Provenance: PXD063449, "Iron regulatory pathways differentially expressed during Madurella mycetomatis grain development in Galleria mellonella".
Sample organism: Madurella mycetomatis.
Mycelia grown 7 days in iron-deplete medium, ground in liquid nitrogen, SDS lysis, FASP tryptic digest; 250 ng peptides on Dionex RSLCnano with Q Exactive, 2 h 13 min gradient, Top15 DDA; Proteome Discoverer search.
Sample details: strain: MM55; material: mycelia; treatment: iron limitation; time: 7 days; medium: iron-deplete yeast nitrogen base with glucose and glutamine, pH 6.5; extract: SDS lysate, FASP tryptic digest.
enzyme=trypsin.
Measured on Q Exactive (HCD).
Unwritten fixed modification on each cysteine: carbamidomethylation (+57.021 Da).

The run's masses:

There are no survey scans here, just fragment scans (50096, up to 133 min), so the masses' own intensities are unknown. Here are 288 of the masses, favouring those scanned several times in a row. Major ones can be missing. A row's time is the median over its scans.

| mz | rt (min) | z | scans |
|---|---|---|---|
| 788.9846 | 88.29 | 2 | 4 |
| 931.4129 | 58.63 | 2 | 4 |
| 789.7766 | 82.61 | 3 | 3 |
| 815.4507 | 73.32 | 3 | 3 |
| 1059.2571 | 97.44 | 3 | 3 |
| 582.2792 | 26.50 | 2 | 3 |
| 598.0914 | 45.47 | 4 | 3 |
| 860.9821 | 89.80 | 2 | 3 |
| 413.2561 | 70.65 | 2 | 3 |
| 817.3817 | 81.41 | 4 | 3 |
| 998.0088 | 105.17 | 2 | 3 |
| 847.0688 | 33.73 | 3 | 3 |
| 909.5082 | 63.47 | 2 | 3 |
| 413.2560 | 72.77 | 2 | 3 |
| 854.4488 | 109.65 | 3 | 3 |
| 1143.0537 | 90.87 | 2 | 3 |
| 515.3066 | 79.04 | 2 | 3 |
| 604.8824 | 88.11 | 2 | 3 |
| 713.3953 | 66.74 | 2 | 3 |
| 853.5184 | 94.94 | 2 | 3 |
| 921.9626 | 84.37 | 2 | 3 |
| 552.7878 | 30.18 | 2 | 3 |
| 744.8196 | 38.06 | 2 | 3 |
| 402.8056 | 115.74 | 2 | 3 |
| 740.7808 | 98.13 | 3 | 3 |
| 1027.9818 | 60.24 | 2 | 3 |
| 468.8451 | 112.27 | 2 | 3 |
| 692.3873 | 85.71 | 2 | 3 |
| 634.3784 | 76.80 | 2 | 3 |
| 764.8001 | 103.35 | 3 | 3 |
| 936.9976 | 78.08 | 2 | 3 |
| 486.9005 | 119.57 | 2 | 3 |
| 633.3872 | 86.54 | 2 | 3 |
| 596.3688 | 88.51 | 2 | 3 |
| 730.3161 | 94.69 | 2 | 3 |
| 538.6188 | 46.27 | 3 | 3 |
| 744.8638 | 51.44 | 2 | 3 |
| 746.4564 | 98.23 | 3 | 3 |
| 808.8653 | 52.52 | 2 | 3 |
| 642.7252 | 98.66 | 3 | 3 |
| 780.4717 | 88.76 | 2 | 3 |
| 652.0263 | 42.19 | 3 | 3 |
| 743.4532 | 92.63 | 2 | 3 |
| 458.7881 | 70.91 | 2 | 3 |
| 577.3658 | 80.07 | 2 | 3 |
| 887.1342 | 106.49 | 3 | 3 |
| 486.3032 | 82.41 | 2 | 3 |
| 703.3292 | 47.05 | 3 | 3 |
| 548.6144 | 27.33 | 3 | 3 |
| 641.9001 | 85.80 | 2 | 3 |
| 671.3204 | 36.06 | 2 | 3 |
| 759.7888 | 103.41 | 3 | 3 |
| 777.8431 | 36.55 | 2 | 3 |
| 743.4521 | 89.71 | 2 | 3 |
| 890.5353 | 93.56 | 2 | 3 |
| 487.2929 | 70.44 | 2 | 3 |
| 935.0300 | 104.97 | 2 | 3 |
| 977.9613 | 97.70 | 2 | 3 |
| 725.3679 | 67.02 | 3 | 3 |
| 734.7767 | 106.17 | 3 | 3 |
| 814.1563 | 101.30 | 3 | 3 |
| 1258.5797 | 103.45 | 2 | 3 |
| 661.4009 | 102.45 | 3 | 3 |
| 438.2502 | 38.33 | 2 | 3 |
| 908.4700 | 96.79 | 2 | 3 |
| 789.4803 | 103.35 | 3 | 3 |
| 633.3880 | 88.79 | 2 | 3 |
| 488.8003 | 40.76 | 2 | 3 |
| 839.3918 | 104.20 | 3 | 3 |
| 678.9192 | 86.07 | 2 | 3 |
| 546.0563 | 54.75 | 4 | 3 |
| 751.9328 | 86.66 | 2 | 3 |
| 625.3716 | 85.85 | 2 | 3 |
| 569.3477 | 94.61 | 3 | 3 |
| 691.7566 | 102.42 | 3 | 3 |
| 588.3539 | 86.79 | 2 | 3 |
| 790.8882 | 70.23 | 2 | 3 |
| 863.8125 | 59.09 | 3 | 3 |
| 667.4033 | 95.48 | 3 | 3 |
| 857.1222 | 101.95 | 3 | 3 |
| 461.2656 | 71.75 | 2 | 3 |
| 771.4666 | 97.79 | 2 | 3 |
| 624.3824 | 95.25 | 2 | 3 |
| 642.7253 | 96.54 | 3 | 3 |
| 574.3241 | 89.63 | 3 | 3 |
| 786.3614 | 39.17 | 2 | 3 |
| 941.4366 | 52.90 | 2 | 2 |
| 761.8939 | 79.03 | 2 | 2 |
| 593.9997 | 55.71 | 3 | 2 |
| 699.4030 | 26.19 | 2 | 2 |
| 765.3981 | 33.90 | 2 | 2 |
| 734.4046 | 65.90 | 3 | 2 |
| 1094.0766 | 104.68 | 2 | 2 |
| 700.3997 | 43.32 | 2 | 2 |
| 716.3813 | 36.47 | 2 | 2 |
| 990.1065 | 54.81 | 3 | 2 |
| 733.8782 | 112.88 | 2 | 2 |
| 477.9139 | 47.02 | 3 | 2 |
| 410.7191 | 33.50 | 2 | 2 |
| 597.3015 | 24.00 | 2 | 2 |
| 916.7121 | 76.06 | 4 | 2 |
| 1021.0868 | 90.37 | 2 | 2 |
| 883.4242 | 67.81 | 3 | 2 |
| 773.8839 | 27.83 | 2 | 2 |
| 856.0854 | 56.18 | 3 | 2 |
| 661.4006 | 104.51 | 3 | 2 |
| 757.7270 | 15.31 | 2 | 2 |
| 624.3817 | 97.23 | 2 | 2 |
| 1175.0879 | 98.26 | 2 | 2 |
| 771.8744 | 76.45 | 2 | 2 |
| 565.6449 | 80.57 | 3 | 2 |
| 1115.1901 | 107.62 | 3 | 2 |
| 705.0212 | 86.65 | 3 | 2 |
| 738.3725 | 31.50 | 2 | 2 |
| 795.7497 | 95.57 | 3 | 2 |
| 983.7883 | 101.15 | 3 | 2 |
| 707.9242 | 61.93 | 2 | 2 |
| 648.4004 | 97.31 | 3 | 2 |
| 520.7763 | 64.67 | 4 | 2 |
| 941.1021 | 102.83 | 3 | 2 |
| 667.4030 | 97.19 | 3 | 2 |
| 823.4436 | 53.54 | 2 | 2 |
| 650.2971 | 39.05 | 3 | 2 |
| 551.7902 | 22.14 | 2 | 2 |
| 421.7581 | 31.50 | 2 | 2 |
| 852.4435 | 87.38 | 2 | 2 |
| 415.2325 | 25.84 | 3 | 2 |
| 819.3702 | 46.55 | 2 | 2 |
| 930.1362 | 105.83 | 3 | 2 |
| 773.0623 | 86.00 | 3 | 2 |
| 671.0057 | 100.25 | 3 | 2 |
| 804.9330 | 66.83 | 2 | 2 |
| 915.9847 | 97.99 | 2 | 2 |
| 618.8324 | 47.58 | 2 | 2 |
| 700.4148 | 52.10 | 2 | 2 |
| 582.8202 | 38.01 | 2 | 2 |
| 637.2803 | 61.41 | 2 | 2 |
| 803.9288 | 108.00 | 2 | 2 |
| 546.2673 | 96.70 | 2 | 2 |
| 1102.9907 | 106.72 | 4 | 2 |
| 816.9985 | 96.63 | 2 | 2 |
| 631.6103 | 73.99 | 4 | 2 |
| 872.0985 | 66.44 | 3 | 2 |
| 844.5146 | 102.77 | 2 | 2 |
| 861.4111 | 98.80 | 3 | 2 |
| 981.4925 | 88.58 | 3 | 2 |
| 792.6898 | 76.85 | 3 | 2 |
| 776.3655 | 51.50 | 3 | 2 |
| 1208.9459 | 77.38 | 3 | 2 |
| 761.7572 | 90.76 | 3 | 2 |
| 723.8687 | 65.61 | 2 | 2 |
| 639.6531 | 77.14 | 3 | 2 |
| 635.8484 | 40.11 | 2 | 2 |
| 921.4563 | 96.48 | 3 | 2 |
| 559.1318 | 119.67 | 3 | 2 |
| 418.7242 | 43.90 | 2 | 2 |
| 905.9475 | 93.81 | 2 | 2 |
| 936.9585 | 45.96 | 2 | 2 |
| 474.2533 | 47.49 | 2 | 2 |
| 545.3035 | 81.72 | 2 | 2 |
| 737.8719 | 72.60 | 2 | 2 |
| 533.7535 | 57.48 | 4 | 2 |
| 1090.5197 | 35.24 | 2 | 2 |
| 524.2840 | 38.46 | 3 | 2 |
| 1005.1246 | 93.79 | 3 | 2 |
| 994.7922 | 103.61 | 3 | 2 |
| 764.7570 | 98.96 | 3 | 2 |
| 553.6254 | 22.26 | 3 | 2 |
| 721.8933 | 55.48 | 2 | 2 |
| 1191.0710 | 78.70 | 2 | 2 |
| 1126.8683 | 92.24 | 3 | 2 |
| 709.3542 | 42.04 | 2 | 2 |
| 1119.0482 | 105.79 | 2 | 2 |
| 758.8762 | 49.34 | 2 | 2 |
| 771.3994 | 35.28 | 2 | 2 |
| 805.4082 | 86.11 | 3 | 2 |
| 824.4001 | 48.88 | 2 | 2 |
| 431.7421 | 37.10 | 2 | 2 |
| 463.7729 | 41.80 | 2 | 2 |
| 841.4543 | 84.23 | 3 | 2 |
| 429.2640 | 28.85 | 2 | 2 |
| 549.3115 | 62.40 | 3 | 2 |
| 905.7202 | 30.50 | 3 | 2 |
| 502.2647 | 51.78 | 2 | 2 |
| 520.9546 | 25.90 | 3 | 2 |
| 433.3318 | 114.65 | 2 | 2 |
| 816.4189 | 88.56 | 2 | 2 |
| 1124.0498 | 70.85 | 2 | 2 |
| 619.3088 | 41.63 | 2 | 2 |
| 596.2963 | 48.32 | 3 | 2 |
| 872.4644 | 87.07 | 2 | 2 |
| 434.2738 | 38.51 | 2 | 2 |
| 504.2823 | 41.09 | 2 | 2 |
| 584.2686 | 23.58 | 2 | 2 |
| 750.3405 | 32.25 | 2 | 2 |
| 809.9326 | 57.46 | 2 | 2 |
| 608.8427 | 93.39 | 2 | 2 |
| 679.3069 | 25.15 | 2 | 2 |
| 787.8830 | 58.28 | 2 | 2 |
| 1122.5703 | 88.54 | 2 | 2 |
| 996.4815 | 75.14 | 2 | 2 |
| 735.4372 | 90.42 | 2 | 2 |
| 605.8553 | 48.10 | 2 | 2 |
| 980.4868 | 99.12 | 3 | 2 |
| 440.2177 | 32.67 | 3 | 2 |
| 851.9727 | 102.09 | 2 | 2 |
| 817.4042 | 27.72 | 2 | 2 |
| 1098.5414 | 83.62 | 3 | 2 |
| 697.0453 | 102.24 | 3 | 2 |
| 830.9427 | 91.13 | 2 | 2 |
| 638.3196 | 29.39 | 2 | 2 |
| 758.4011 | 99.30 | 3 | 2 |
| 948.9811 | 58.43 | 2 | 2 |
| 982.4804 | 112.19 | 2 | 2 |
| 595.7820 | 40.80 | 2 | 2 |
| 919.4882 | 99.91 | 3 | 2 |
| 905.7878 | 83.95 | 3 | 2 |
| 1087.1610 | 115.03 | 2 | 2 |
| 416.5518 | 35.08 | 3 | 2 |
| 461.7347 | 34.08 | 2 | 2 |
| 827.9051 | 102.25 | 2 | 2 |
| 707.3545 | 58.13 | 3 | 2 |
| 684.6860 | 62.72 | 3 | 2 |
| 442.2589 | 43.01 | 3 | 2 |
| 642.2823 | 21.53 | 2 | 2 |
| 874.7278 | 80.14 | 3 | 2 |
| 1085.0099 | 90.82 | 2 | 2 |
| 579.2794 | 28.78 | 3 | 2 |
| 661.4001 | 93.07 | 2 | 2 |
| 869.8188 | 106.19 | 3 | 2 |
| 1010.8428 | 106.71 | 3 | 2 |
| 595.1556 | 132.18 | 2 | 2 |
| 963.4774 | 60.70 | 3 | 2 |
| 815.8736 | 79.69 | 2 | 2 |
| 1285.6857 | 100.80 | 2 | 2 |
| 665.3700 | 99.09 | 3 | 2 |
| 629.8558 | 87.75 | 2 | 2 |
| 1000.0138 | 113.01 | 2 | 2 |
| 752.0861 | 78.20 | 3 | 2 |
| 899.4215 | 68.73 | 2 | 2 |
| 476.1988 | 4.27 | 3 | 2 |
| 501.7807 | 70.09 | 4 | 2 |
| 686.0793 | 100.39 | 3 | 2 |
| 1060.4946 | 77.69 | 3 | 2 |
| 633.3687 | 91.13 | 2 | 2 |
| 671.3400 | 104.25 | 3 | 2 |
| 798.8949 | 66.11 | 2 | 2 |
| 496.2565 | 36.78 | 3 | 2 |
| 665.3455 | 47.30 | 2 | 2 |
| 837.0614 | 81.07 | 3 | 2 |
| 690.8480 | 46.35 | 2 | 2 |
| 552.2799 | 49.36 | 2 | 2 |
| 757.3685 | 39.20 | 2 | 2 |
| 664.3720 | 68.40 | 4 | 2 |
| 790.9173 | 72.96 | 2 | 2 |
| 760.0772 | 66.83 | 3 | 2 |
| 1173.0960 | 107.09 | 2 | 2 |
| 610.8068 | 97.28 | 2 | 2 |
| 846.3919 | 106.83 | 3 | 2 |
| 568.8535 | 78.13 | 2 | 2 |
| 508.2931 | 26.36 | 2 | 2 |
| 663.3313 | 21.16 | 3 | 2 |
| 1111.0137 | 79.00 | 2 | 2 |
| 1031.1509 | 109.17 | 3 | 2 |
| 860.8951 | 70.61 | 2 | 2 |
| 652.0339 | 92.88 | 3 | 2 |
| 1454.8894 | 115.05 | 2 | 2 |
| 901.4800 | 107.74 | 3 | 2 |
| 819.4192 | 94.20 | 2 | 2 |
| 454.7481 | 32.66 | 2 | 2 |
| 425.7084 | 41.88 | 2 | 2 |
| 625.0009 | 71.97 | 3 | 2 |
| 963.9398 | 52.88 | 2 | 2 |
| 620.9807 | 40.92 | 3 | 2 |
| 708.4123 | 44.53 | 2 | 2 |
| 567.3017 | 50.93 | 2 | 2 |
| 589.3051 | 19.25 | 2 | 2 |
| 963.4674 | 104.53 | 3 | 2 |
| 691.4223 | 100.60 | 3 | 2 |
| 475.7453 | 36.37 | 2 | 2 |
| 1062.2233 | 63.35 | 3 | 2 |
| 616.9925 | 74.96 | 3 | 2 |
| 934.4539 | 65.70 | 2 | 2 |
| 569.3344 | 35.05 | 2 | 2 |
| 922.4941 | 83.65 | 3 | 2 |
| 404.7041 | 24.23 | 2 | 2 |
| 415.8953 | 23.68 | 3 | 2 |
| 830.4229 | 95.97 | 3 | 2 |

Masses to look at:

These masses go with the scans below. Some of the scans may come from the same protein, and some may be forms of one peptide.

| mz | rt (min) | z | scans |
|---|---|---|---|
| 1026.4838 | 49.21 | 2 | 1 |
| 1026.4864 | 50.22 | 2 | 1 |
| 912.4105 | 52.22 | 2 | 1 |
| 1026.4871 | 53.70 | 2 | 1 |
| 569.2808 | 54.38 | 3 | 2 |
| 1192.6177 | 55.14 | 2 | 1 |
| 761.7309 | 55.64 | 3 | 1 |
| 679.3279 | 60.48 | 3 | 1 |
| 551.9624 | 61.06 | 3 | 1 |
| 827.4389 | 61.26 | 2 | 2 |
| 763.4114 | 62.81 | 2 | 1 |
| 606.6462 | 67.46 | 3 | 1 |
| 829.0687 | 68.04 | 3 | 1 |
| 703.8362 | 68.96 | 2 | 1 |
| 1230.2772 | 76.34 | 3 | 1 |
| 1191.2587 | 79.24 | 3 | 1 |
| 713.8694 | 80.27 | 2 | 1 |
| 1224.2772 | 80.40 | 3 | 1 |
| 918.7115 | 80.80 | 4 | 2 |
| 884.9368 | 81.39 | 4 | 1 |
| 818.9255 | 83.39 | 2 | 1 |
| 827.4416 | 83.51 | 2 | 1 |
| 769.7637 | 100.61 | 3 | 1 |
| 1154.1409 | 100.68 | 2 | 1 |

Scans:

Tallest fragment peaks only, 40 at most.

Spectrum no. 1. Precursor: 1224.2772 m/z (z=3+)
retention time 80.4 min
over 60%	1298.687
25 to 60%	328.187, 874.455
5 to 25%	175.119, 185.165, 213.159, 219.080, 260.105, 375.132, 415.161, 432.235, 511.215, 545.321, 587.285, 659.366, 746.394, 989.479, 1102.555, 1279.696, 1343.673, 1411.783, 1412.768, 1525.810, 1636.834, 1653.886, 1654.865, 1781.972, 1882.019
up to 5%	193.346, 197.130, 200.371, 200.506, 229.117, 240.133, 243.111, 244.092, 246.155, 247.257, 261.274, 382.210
Match: VLDMQDGNIVAMTETGDVKQNLPVIDQSNLWAR (confidence 0.99)
Fragment ions:
m/z 175.119: y1
m/z 185.165: a2
m/z 197.130: internal PV
m/z 213.159: b2
m/z 229.117: internal LD
m/z 243.111: internal QN
m/z 244.092: internal QD
m/z 246.155: y2
m/z 260.105: internal MQ
m/z 328.187: b3
m/z 375.132: internal DMQ
m/z 432.235: y3
m/z 545.321: y4
m/z 587.285: b5
m/z 659.366: y5
m/z 746.394: y6
m/z 874.455: y7
m/z 989.479: y8
m/z 1102.555: y9
m/z 1298.687: y11
m/z 1411.783: y12
m/z 1525.810: y13
m/z 1636.834: y14-NH3
m/z 1653.886: y14
m/z 1781.972: y15

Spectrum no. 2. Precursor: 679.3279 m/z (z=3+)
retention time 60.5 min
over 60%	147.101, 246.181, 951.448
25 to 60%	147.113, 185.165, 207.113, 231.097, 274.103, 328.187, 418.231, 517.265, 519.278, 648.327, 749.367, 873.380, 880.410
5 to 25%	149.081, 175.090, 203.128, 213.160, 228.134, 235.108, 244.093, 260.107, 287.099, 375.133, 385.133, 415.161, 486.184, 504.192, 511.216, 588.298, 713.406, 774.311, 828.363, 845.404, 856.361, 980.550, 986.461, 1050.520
Match: VLDMQDGNIVAMTETGDVK (confidence 0.99)
Fragment ions:
m/z 147.113: y1
m/z 185.165: a2
m/z 213.160: b2
m/z 228.134: internal NI
m/z 231.097: internal TE
m/z 244.093: internal QD
m/z 246.181: y2
m/z 260.107: internal MQ
m/z 274.103: internal TGD
m/z 287.099: internal DGN
m/z 328.187: b3
m/z 375.133: internal DMQ
m/z 415.161: internal QDGN
m/z 418.231: y4
m/z 519.278: y5
m/z 749.367: y7
m/z 873.380: b8
m/z 880.410: y8
m/z 951.448: y9
m/z 986.461: b9
m/z 1050.520: y10

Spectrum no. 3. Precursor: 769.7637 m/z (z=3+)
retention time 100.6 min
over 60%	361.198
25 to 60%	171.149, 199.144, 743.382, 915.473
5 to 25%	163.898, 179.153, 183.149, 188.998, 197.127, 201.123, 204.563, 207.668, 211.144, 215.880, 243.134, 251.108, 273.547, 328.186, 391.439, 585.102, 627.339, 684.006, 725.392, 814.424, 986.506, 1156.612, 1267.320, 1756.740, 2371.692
Match: VVELADPIISLGLATAPVADWR selected as M+1 (confidence 0.90)
Fragment ions:
m/z 171.149: a2
m/z 183.149: internal PI-CO
m/z 197.127: internal PV
m/z 199.144: b2
m/z 201.123: internal IS
m/z 211.144: internal PI
m/z 243.134: internal EL
m/z 328.186: b3
m/z 361.198: y2
m/z 627.339: b6
m/z 743.382: y6
m/z 814.424: y7
m/z 915.473: y8
m/z 986.506: y9
m/z 1156.612: y11

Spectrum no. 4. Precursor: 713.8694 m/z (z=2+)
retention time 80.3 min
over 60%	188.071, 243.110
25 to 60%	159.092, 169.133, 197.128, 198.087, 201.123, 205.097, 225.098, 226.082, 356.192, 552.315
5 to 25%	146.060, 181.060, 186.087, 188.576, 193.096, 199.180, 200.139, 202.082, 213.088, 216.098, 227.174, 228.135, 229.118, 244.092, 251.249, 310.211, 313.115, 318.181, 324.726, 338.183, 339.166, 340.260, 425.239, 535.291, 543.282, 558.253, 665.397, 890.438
Match: QNLPVIDQSNLW (confidence 0.99)
Fragment ions:
m/z 159.092: W immonium
m/z 205.097: y1
m/z 225.098: b2-H2O
m/z 226.082: b2-NH3
m/z 243.110: b2
m/z 310.211: internal LPV
m/z 318.181: y2
m/z 338.183: b3-H2O
m/z 339.166: b3-NH3
m/z 356.192: b3
m/z 425.239: internal PVID
m/z 535.291: b5-NH3
m/z 552.315: b5
m/z 665.397: b6

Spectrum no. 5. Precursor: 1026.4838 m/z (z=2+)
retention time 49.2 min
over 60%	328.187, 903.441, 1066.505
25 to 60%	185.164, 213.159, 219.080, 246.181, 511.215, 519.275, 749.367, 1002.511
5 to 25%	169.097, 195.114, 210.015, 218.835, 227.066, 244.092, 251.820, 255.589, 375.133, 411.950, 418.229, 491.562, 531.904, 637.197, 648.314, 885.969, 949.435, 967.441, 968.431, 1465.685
Against scan 2, this peptide measures about 15.99 Da heavier. Recurring here: scan 2's b2, b3, y2, y4, y5 and y7. Moved by the same mass: that scan's y9 to 967.441, y10 to 1066.505.
Match: VLDMQDGNIVAM(+15.99)TETGDVK (confidence 0.99)
Fragment ions:
m/z 185.164: a2
m/z 213.159: b2
m/z 219.080: internal AM(+15.99)
m/z 244.092: internal QD
m/z 246.181: y2
m/z 328.187: b3
m/z 375.133: internal DMQ
m/z 418.229: y4
m/z 519.275: y5
m/z 648.314: y6
m/z 749.367: y7
m/z 903.441: y9-CH4SO
m/z 949.435: y9-H2O
m/z 967.441: y9
m/z 968.431: y18-NH3^2
m/z 1002.511: y10-CH4SO
m/z 1066.505: y10
m/z 1465.685: y14

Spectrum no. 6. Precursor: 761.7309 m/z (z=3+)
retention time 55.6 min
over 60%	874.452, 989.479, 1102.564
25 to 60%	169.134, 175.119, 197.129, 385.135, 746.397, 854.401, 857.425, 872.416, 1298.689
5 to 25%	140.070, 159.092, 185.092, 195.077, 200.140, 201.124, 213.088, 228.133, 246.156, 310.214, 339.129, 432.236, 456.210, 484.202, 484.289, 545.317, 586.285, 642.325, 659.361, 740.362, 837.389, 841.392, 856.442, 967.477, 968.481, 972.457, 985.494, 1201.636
Relative to scan 1, the neutral mass is about 1387.64 Da lighter. Recurring here: scan 1's y3, y4, y5, y6, y7, y8, y9 and y11.
Match: ETGDVKQNLPVIDQSNLWAR (confidence 0.99)
Fragment ions:
m/z 159.092: W immonium
m/z 169.134: internal PV-CO
m/z 175.119: y1
m/z 197.129: internal PV
m/z 200.140: internal NL-CO
m/z 213.088: b2-H2O
m/z 228.133: internal NL
m/z 246.156: y2
m/z 310.214: internal LPV
m/z 385.135: b4-H2O
m/z 432.236: y3
m/z 484.202: b5-H2O
m/z 484.289: internal KQNL
m/z 545.317: y4
m/z 659.361: y5
m/z 740.362: b7-H2O
m/z 746.397: y6
m/z 854.401: b8-H2O
m/z 856.442: y7-H2O
m/z 857.425: y7-NH3
m/z 872.416: b8
m/z 874.452: y7
m/z 967.477: b9-H2O
m/z 972.457: y8-NH3
m/z 985.494: b9
m/z 989.479: y8
m/z 1102.564: y9
m/z 1201.636: y10
m/z 1298.689: y11

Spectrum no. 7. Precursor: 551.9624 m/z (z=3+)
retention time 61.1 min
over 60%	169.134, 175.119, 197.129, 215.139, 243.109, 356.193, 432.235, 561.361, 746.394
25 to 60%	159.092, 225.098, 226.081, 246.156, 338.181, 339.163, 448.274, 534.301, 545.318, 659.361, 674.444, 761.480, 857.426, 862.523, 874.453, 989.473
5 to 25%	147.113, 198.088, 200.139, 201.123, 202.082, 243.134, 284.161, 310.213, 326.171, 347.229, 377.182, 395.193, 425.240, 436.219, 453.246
Relative to scan 4, the neutral mass is about 227.14 Da heavier. The peaks in common include scan 4's b2 and b3. Moved by the same mass: that scan's y1 to 432.235 (y3 here), y2 to 545.318 (y4 here).
Match: QNLPVIDQSNLWAR (confidence 0.99)
Fragment ions:
m/z 159.092: W immonium
m/z 169.134: internal PV-CO
m/z 175.119: y1
m/z 197.129: internal PV
m/z 202.082: internal SN
m/z 225.098: b2-H2O
m/z 226.081: b2-NH3
m/z 243.109: b2
m/z 246.156: y2
m/z 310.213: internal LPV
m/z 338.181: b3-H2O
m/z 339.163: b3-NH3
m/z 356.193: b3
m/z 425.240: internal PVID
m/z 432.235: y3
m/z 436.219: b4-NH3
m/z 453.246: b4
m/z 534.301: b5-H2O
m/z 545.318: y4
m/z 659.361: y5
m/z 746.394: y6
m/z 857.426: y7-NH3
m/z 874.453: y7
m/z 989.473: y8
Likely co-fragmented peptide: ELTSLLTSLK/2 at m/z 552.83, with y1 147.113, b2 243.134, y3 347.229, y4 448.274, y5 561.361, y6 674.444, y7 761.480, y8 862.523

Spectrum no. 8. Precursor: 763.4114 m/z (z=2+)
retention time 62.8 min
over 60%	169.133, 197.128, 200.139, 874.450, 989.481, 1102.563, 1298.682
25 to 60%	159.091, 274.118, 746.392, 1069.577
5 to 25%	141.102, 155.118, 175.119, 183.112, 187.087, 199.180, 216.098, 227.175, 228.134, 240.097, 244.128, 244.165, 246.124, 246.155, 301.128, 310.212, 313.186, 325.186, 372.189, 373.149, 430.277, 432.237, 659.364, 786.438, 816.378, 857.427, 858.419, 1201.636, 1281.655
Relative to scan 7, the neutral mass is about 128.06 Da lighter. The peaks in common include that scan's y1, y2, y3, y5, y6, y7 and y8. Shifted by that mass: scan 7's b3 to 228.134 (b2 here), b4 to 325.186 (b3 here).
Match: NLPVIDQSNLWAR (confidence 0.99)
Fragment ions:
m/z 159.091: W immonium
m/z 169.133: internal PV-CO
m/z 175.119: y1
m/z 197.128: internal PV
m/z 200.139: a2
m/z 216.098: internal QS
m/z 228.134: b2
m/z 246.155: y2
m/z 310.212: internal LPV
m/z 325.186: b3
m/z 432.237: y3
m/z 659.364: y5
m/z 746.392: y6
m/z 857.427: y7-NH3
m/z 874.450: y7
m/z 989.481: y8
m/z 1102.563: y9
m/z 1201.636: y10
m/z 1281.655: y11-NH3
m/z 1298.682: y11

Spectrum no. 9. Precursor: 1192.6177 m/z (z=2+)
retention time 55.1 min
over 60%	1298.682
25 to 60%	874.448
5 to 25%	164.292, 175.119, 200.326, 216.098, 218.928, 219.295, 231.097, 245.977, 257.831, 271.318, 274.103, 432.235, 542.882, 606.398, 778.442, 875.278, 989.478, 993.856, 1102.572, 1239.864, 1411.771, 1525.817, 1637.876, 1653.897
Compared with scan 6, the neutral mass is about 101.05 Da heavier. The peaks in common include scan 6's y1, y3, y7, y8, y9 and y11.
Match: TETGDVKQNLPVIDQSNLWAR (confidence 0.99)
Fragment ions:
m/z 175.119: y1
m/z 216.098: internal QS
m/z 231.097: b2
m/z 274.103: internal TGD
m/z 432.235: y3
m/z 874.448: y7
m/z 989.478: y8
m/z 1102.572: y9
m/z 1298.682: y11
m/z 1411.771: y12
m/z 1525.817: y13

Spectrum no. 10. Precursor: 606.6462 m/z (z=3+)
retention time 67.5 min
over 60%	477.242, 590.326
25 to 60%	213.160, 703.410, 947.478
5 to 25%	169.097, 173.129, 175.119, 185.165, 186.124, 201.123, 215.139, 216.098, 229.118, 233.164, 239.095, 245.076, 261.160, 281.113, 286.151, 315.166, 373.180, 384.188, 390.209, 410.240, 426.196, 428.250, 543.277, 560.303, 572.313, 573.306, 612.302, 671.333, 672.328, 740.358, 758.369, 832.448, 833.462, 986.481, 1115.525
Match: not identified

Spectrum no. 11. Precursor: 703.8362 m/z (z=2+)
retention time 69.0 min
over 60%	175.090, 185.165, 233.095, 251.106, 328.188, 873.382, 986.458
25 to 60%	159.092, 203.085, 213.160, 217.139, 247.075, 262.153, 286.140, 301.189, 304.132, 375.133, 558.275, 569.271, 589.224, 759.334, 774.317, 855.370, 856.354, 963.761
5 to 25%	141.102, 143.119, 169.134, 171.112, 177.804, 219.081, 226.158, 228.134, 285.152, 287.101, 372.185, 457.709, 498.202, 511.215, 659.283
Against scan 2, the neutral mass is about 629.30 Da lighter. Shared peaks include that scan's b2, b3, b8 and b9. Shifted by that mass: scan 2's y8 to 251.106 (y2 here).
Match: VLDMQDGNIVAMT (confidence 0.99)
Fragment ions:
m/z 143.119: internal VA-CO
m/z 171.112: internal VA
m/z 175.090: internal AM-CO
m/z 185.165: a2
m/z 203.085: internal AM
m/z 213.160: b2
m/z 219.081: internal DM-CO
m/z 228.134: internal NI
m/z 233.095: y2-H2O
m/z 247.075: internal DM
m/z 251.106: y2
m/z 304.132: y3-H2O
m/z 328.188: b3
m/z 375.133: internal DMQ
m/z 569.271: b5-H2O
m/z 759.334: b7
m/z 855.370: b8-H2O
m/z 856.354: b8-NH3
m/z 873.382: b8
m/z 986.458: b9

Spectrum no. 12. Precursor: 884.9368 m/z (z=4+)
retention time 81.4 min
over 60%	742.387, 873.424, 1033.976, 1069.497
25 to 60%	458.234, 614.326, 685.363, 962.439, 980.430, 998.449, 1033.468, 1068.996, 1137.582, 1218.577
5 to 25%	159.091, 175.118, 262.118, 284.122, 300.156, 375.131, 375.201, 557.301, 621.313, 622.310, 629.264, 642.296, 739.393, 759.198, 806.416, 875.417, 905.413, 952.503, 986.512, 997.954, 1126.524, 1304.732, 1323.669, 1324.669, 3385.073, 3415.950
Match: GGFLVQHGTGDDNVHFQNAAALADLLMGAGVGPER selected as M+2 (confidence 0.99)
Fragment ions:
m/z 175.118: y1
m/z 262.118: b3
m/z 284.122: internal GPE
m/z 300.156: internal LAD
m/z 375.201: b4
m/z 458.234: y4
m/z 557.301: y5
m/z 614.326: y6
m/z 685.363: y7
m/z 739.393: b7
m/z 742.387: y8
m/z 806.416: y17^2
m/z 873.424: y9
m/z 905.413: b17^2
m/z 962.439: b18^2
m/z 986.512: y10
m/z 997.954: b19^2
m/z 998.449: b19^2 M+1
m/z 1033.468: b20^2
m/z 1033.976: b20^2 M+1
m/z 1068.996: b21^2
m/z 1069.497: b11
m/z 1218.577: b24^2

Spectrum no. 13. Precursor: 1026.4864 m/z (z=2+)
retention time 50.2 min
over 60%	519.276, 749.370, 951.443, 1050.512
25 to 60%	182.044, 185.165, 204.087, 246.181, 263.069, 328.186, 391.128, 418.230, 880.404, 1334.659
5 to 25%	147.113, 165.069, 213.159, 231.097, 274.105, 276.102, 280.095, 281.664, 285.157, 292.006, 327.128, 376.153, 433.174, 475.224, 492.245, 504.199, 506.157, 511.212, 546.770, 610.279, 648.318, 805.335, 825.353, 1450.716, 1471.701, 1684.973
The same precursor as scan 5. A modification may sit on another residue here, which would move the fragments between the two sites. Shared peaks include scan 5's b2, b3, y2, y4, y5, y6 and y7.
Match: VLDM(+15.99)QDGNIVAMTETGDVK (confidence 0.99)
Fragment ions:
m/z 147.113: y1
m/z 185.165: a2
m/z 213.159: b2
m/z 231.097: internal TE
m/z 246.181: y2
m/z 263.069: internal DM(+15.99)
m/z 274.105: internal TGD
m/z 276.102: internal M(+15.99)Q
m/z 285.157: internal GNI
m/z 328.186: b3
m/z 376.153: internal LDM(+15.99)
m/z 391.128: internal DM(+15.99)Q
m/z 418.230: y4
m/z 433.174: internal AMTE
m/z 475.224: b4
m/z 506.157: internal DM(+15.99)QD
m/z 519.276: y5
m/z 648.318: y6
m/z 749.370: y7
m/z 880.404: y8
m/z 951.443: y9
m/z 1050.512: y10
m/z 1334.659: y13

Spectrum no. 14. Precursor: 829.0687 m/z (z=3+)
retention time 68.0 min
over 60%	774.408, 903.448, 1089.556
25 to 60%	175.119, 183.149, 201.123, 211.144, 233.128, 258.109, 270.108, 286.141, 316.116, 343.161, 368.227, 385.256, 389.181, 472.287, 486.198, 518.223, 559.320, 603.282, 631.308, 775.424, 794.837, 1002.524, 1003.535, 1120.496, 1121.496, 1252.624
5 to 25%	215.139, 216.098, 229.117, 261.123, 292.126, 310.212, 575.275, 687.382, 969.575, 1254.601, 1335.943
Match: YAGPDVPYQELYSVESQSSPIR (confidence 0.99)
Fragment ions:
m/z 175.119: y1
m/z 183.149: internal PI-CO
m/z 201.123: internal VE-CO
m/z 211.144: internal PI
m/z 216.098: internal SQ
m/z 229.117: internal VE
m/z 233.128: internal PY-CO
m/z 258.109: internal QE
m/z 261.123: internal PY
m/z 270.108: internal GPD
m/z 292.126: b3
m/z 368.227: y3-NH3
m/z 385.256: y3
m/z 389.181: b4
m/z 472.287: y4
m/z 486.198: b5-H2O
m/z 518.223: internal PYQE
m/z 559.320: y5
m/z 603.282: b6
m/z 631.308: internal PYQEL
m/z 687.382: y6
m/z 774.408: y7
m/z 903.448: y8
m/z 1002.524: y9
m/z 1003.535: y9 M+1
m/z 1089.556: y10
m/z 1120.496: b10
m/z 1121.496: b10 M+1
m/z 1252.624: y11

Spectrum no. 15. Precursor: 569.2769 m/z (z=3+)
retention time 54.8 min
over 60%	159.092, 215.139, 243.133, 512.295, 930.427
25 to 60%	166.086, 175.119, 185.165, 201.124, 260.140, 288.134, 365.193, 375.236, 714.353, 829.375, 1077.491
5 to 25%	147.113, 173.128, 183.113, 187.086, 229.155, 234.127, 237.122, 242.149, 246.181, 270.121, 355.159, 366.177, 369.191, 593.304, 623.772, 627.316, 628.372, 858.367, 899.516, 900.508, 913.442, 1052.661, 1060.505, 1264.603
Match: LEVTWFTDSDHSIR (confidence 0.99)
Fragment ions:
m/z 159.092: W immonium
m/z 173.128: internal VT-CO
m/z 175.119: y1
m/z 183.113: internal VT-H2O
m/z 201.124: internal VT
m/z 215.139: a2
m/z 243.133: b2
m/z 260.140: internal TW-CO
m/z 270.121: internal TW-H2O
m/z 288.134: internal TW
m/z 375.236: y3
m/z 512.295: y4
m/z 623.772: y10-NH3^2
m/z 627.316: y5
m/z 714.353: y6
m/z 829.375: y7
m/z 930.427: y8
m/z 1077.491: y9

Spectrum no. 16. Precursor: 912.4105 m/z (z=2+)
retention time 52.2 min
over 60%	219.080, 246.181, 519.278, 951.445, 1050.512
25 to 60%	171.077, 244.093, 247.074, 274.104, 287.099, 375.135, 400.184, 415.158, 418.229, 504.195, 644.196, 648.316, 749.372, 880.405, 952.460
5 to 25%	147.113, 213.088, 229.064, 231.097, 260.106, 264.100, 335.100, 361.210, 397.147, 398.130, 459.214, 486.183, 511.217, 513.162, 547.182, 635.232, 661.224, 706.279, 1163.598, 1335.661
Against scan 2, the neutral mass is about 212.16 Da lighter. The peaks in common include scan 2's y1, y2, y4, y5, y7, y8, y9 and y10. Shifted by that mass: scan 2's b8 to 661.224 (b6 here).
Match: DMQDGNIVAMTETGDVK (confidence 0.99)
Fragment ions:
m/z 147.113: y1
m/z 213.088: internal TE-H2O
m/z 219.080: a2
m/z 229.064: b2-H2O
m/z 231.097: internal TE
m/z 244.093: internal QD
m/z 246.181: y2
m/z 247.074: b2
m/z 260.106: internal MQ
m/z 274.104: internal TGD
m/z 287.099: internal DGN
m/z 361.210: y3
m/z 375.135: b3
m/z 400.184: internal DGNI
m/z 415.158: internal QDGN
m/z 418.229: y4
m/z 519.278: y5
m/z 547.182: b5
m/z 644.196: b6-NH3
m/z 648.316: y6
m/z 661.224: b6
m/z 749.372: y7
m/z 880.405: y8
m/z 951.445: y9
m/z 1050.512: y10
m/z 1163.598: y11

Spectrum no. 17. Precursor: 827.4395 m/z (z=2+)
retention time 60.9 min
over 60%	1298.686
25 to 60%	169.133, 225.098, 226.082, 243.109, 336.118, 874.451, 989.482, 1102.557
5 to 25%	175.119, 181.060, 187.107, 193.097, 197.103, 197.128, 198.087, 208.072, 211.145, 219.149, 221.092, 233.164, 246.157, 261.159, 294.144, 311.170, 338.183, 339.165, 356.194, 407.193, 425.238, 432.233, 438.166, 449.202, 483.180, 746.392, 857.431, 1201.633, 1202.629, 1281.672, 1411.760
The same neutral mass as scan 7, in a different charge state and at about the same time. Recurring here: that scan's b2, b3, y1, y2, y3, y6, y7 and y8.
Match: QNLPVIDQSNLWAR (confidence 0.99)
Fragment ions:
m/z 169.133: internal PV-CO
m/z 175.119: y1
m/z 197.128: internal PV
m/z 211.145: internal LP
m/z 225.098: b2-H2O
m/z 226.082: b2-NH3
m/z 243.109: b2
m/z 246.157: y2
m/z 338.183: b3-H2O
m/z 339.165: b3-NH3
m/z 356.194: b3
m/z 425.238: internal PVID
m/z 432.233: y3
m/z 746.392: y6
m/z 857.431: y7-NH3
m/z 874.451: y7
m/z 989.482: y8
m/z 1102.557: y9
m/z 1201.633: y10
m/z 1202.629: y10 M+1
m/z 1281.672: y11-NH3
m/z 1298.686: y11
m/z 1411.760: y12

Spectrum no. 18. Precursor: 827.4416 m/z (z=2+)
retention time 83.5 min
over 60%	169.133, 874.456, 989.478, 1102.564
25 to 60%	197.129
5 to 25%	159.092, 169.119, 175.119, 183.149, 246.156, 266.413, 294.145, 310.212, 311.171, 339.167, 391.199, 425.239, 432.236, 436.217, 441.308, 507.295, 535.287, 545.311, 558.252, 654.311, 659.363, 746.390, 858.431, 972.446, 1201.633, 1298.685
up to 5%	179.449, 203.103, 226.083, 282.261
The same neutral mass as scan 7, at another charge, but 22 min later. Shared peaks include that scan's y1, y2, y3, y5, y6, y7 and y8.
Match: QNLPVIDQSNLWAR (confidence 0.99)
Fragment ions:
m/z 159.092: W immonium
m/z 169.133: internal PV-CO
m/z 175.119: y1
m/z 197.129: internal PV
m/z 226.083: b2-NH3
m/z 246.156: y2
m/z 310.212: internal LPV
m/z 339.167: b3-NH3
m/z 425.239: internal PVID
m/z 432.236: y3
m/z 436.217: b4-NH3
m/z 535.287: b5-NH3
m/z 659.363: y5
m/z 746.390: y6
m/z 874.456: y7
m/z 972.446: y8-NH3
m/z 989.478: y8
m/z 1102.564: y9
m/z 1201.633: y10
m/z 1298.685: y11

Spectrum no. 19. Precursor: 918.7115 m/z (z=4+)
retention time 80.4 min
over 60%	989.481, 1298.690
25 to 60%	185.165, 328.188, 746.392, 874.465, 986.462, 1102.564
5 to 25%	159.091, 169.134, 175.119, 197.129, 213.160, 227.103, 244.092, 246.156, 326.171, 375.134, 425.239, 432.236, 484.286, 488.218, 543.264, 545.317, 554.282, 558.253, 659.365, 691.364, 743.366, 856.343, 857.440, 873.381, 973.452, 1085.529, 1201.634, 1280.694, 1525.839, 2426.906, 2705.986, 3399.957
Match: VLDMQDGNIVAMTETGDVKQNLPVIDQSNLWAR selected as M+1 (confidence 0.98)
Fragment ions:
m/z 159.091: W immonium
m/z 169.134: internal PV-CO
m/z 175.119: y1
m/z 185.165: a2
m/z 197.129: internal PV
m/z 213.160: b2
m/z 244.092: internal QD
m/z 246.156: y2
m/z 328.188: b3
m/z 375.134: internal DMQ
m/z 425.239: internal PVID
m/z 432.236: y3
m/z 484.286: internal KQNL
m/z 488.218: internal LDMQ
m/z 545.317: y4
m/z 659.365: y5
m/z 746.392: y6
m/z 856.343: b8-NH3
m/z 873.381: b8
m/z 874.465: y7
m/z 986.462: b9
m/z 989.481: y8
m/z 1085.529: b10
m/z 1102.564: y9
m/z 1201.634: y10
m/z 1280.694: y11-H2O
m/z 1298.690: y11

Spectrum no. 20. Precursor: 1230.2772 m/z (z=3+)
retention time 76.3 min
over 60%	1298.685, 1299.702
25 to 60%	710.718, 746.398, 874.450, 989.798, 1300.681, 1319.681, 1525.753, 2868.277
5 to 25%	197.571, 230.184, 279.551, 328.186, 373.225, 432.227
Match: VLDMQDGNIVAM(+15.99)TETGDVKQNLPVIDQSNLWAR selected as M+2 (confidence 0.35); else VLDM(+15.99)QDGNIVAMTETGDVKQNLPVIDQSNLWAR selected as M+2 (confidence 0.20)
Fragment ions (first sequence):
m/z 328.186: b3
m/z 746.398: y6
m/z 874.450: y7
m/z 1298.685: y11

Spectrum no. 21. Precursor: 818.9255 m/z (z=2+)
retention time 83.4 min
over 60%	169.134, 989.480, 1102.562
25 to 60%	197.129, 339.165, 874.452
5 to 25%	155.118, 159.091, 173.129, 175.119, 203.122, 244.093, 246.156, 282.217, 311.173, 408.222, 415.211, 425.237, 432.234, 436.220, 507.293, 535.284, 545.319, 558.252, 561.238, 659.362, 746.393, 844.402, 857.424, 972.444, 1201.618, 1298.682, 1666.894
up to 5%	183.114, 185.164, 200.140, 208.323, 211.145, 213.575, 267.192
Compared with scan 17, this peptide measures about 17.03 Da lighter. Shared peaks include scan 17's y1, y2, y3, y6, y7, y8, y9 and y11. Shifted by that mass: scan 17's b3 to 339.165.
Match: (-17.03)-QNLPVIDQSNLWAR (confidence 0.99)
Fragment ions:
m/z 159.091: W immonium
m/z 169.134: internal PV-CO
m/z 175.119: y1
m/z 197.129: internal PV
m/z 211.145: internal LP
m/z 244.093: internal DQ
m/z 246.156: y2
m/z 311.173: a3
m/z 339.165: b3
m/z 408.222: a4
m/z 415.211: y3-NH3
m/z 425.237: internal PVID
m/z 432.234: y3
m/z 436.220: b4
m/z 507.293: a5
m/z 535.284: b5
m/z 545.319: y4
m/z 659.362: y5
m/z 746.393: y6
m/z 857.424: y7-NH3
m/z 874.452: y7
m/z 972.444: y8-NH3
m/z 989.480: y8
m/z 1102.562: y9
m/z 1298.682: y11

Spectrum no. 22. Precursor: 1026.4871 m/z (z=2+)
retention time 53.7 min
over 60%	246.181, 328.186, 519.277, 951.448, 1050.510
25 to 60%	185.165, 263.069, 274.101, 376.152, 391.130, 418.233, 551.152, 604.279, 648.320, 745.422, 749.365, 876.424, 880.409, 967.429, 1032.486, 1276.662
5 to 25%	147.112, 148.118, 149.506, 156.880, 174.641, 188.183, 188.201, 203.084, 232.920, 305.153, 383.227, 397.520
Same precursor as scan 13, but 3 min later. Recurring here: that scan's y2, y4, y5, y6, y7, y8, y9 and y10.
Match: VLDM(+15.99)QDGNIVAMTETGDVK (confidence 0.99)
Fragment ions:
m/z 147.112: y1
m/z 185.165: a2
m/z 203.084: internal AM
m/z 246.181: y2
m/z 263.069: internal DM(+15.99)
m/z 274.101: internal TGD
m/z 328.186: b3
m/z 376.152: internal LDM(+15.99)
m/z 391.130: internal DM(+15.99)Q
m/z 418.233: y4
m/z 519.277: y5
m/z 648.320: y6
m/z 749.365: y7
m/z 880.409: y8
m/z 951.448: y9
m/z 1050.510: y10

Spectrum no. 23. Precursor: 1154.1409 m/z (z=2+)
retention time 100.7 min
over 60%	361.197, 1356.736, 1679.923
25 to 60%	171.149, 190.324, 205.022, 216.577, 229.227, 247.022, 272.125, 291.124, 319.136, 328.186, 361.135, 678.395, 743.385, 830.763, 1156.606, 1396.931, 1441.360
Match: VVELADPIISLGLATAPVADWR selected as M+1 (confidence 0.90)
Fragment ions:
m/z 171.149: a2
m/z 328.186: b3
m/z 361.197: y2
m/z 743.385: y6
m/z 1156.606: y11
m/z 1356.736: y13
m/z 1679.923: y16

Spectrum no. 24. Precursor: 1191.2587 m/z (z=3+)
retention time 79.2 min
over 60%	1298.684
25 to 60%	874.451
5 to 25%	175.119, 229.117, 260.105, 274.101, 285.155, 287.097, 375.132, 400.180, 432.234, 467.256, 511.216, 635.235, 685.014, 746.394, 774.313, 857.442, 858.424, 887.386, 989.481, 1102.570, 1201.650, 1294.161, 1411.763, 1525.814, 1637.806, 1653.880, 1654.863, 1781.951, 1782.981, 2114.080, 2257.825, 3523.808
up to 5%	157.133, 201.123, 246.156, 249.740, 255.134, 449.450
Relative to scan 1, the neutral mass is about 99.06 Da lighter. Recurring here: that scan's y7, y8, y9, y11, y12, y13, y14 and y15.
Match: LDMQDGNIVAMTETGDVKQNLPVIDQSNLWAR (confidence 0.99)
Fragment ions:
m/z 175.119: y1
m/z 201.123: a2
m/z 229.117: b2
m/z 246.156: y2
m/z 260.105: internal MQ
m/z 274.101: internal TGD
m/z 285.155: internal GNI
m/z 287.097: internal DGN
m/z 375.132: internal DMQ
m/z 400.180: internal DGNI
m/z 432.234: y3
m/z 746.394: y6
m/z 774.313: b7
m/z 857.442: y7-NH3
m/z 874.451: y7
m/z 887.386: b8
m/z 989.481: y8
m/z 1102.570: y9
m/z 1201.650: y10
m/z 1298.684: y11
m/z 1411.763: y12
m/z 1525.814: y13
m/z 1653.880: y14
m/z 1781.951: y15

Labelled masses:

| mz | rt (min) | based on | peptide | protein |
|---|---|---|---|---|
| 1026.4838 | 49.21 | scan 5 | VLDMQDGNIVAM(+15.99)TETGDVK | Woronin body major protein (A0A175VPL2) |
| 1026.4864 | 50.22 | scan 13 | VLDM(+15.99)QDGNIVAMTETGDVK | Woronin body major protein (A0A175VPL2) |
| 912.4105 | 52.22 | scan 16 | DMQDGNIVAMTETGDVK | Woronin body major protein (A0A175VPL2) |
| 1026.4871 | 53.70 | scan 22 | VLDM(+15.99)QDGNIVAMTETGDVK | Woronin body major protein (A0A175VPL2) |
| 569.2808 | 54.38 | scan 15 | LEVTWFTDSDHSIR | Probable dipeptidyl-aminopeptidase B (A0A175VXB8) |
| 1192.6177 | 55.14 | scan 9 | TETGDVKQNLPVIDQSNLWAR | Woronin body major protein (A0A175VPL2) |
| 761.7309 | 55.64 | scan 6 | ETGDVKQNLPVIDQSNLWAR | Woronin body major protein (A0A175VPL2) |
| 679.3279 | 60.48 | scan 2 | VLDMQDGNIVAMTETGDVK | Woronin body major protein (A0A175VPL2) |
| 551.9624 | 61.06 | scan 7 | QNLPVIDQSNLWAR | Woronin body major protein (A0A175VPL2) |
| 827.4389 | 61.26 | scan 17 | QNLPVIDQSNLWAR | Woronin body major protein (A0A175VPL2) |
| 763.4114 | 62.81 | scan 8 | NLPVIDQSNLWAR | Woronin body major protein (A0A175VPL2) |
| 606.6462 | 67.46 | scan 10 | no label | - |
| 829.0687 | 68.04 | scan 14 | YAGPDVPYQELYSVESQSSPIR | Probable dipeptidyl-aminopeptidase B (A0A175VXB8) |
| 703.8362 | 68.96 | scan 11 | VLDMQDGNIVAMT | Woronin body major protein (A0A175VPL2) |
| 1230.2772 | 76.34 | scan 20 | VLDMQDGNIVAM(+15.99)TETGDVKQNLPVIDQSNLWAR selected as M+2 (only a guess) | Woronin body major protein (A0A175VPL2), if the peptide is right |
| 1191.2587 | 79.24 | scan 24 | LDMQDGNIVAMTETGDVKQNLPVIDQSNLWAR | Woronin body major protein (A0A175VPL2) |
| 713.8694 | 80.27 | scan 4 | QNLPVIDQSNLW | Woronin body major protein (A0A175VPL2) |
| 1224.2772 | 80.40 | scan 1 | VLDMQDGNIVAMTETGDVKQNLPVIDQSNLWAR | Woronin body major protein (A0A175VPL2) |
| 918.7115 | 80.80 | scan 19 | VLDMQDGNIVAMTETGDVKQNLPVIDQSNLWAR selected as M+1 | Woronin body major protein (A0A175VPL2) |
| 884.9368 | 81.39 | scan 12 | GGFLVQHGTGDDNVHFQNAAALADLLMGAGVGPER selected as M+2 | Probable dipeptidyl-aminopeptidase B (A0A175VXB8) |
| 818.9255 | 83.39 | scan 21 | (-17.03)-QNLPVIDQSNLWAR | Woronin body major protein (A0A175VPL2) |
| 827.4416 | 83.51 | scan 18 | QNLPVIDQSNLWAR | Woronin body major protein (A0A175VPL2) |
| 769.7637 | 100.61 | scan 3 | VVELADPIISLGLATAPVADWR selected as M+1 | Probable dipeptidyl-aminopeptidase B (A0A175VXB8) |
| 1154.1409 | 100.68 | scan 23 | VVELADPIISLGLATAPVADWR selected as M+1 | Probable dipeptidyl-aminopeptidase B (A0A175VXB8) |

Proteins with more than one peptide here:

- Scans 1, 2, 4, 5, 6, 7, 8, 9, 11, 13, 16, 17, 18, 19, 21, 22 and 24: 10 peptides of Woronin body major protein (MMYC01_210420, A0A175VPL2). These scans cover residues 325-357 of its 393 residues. Scan 20 may belong here too.
- Scans 3, 12, 14, 15 and 23: 4 peptides of Probable dipeptidyl-aminopeptidase B (MMYC01_208632, A0A175VXB8). These scans cover residues 479-500, 652-673 and 710-758 of its 800 residues.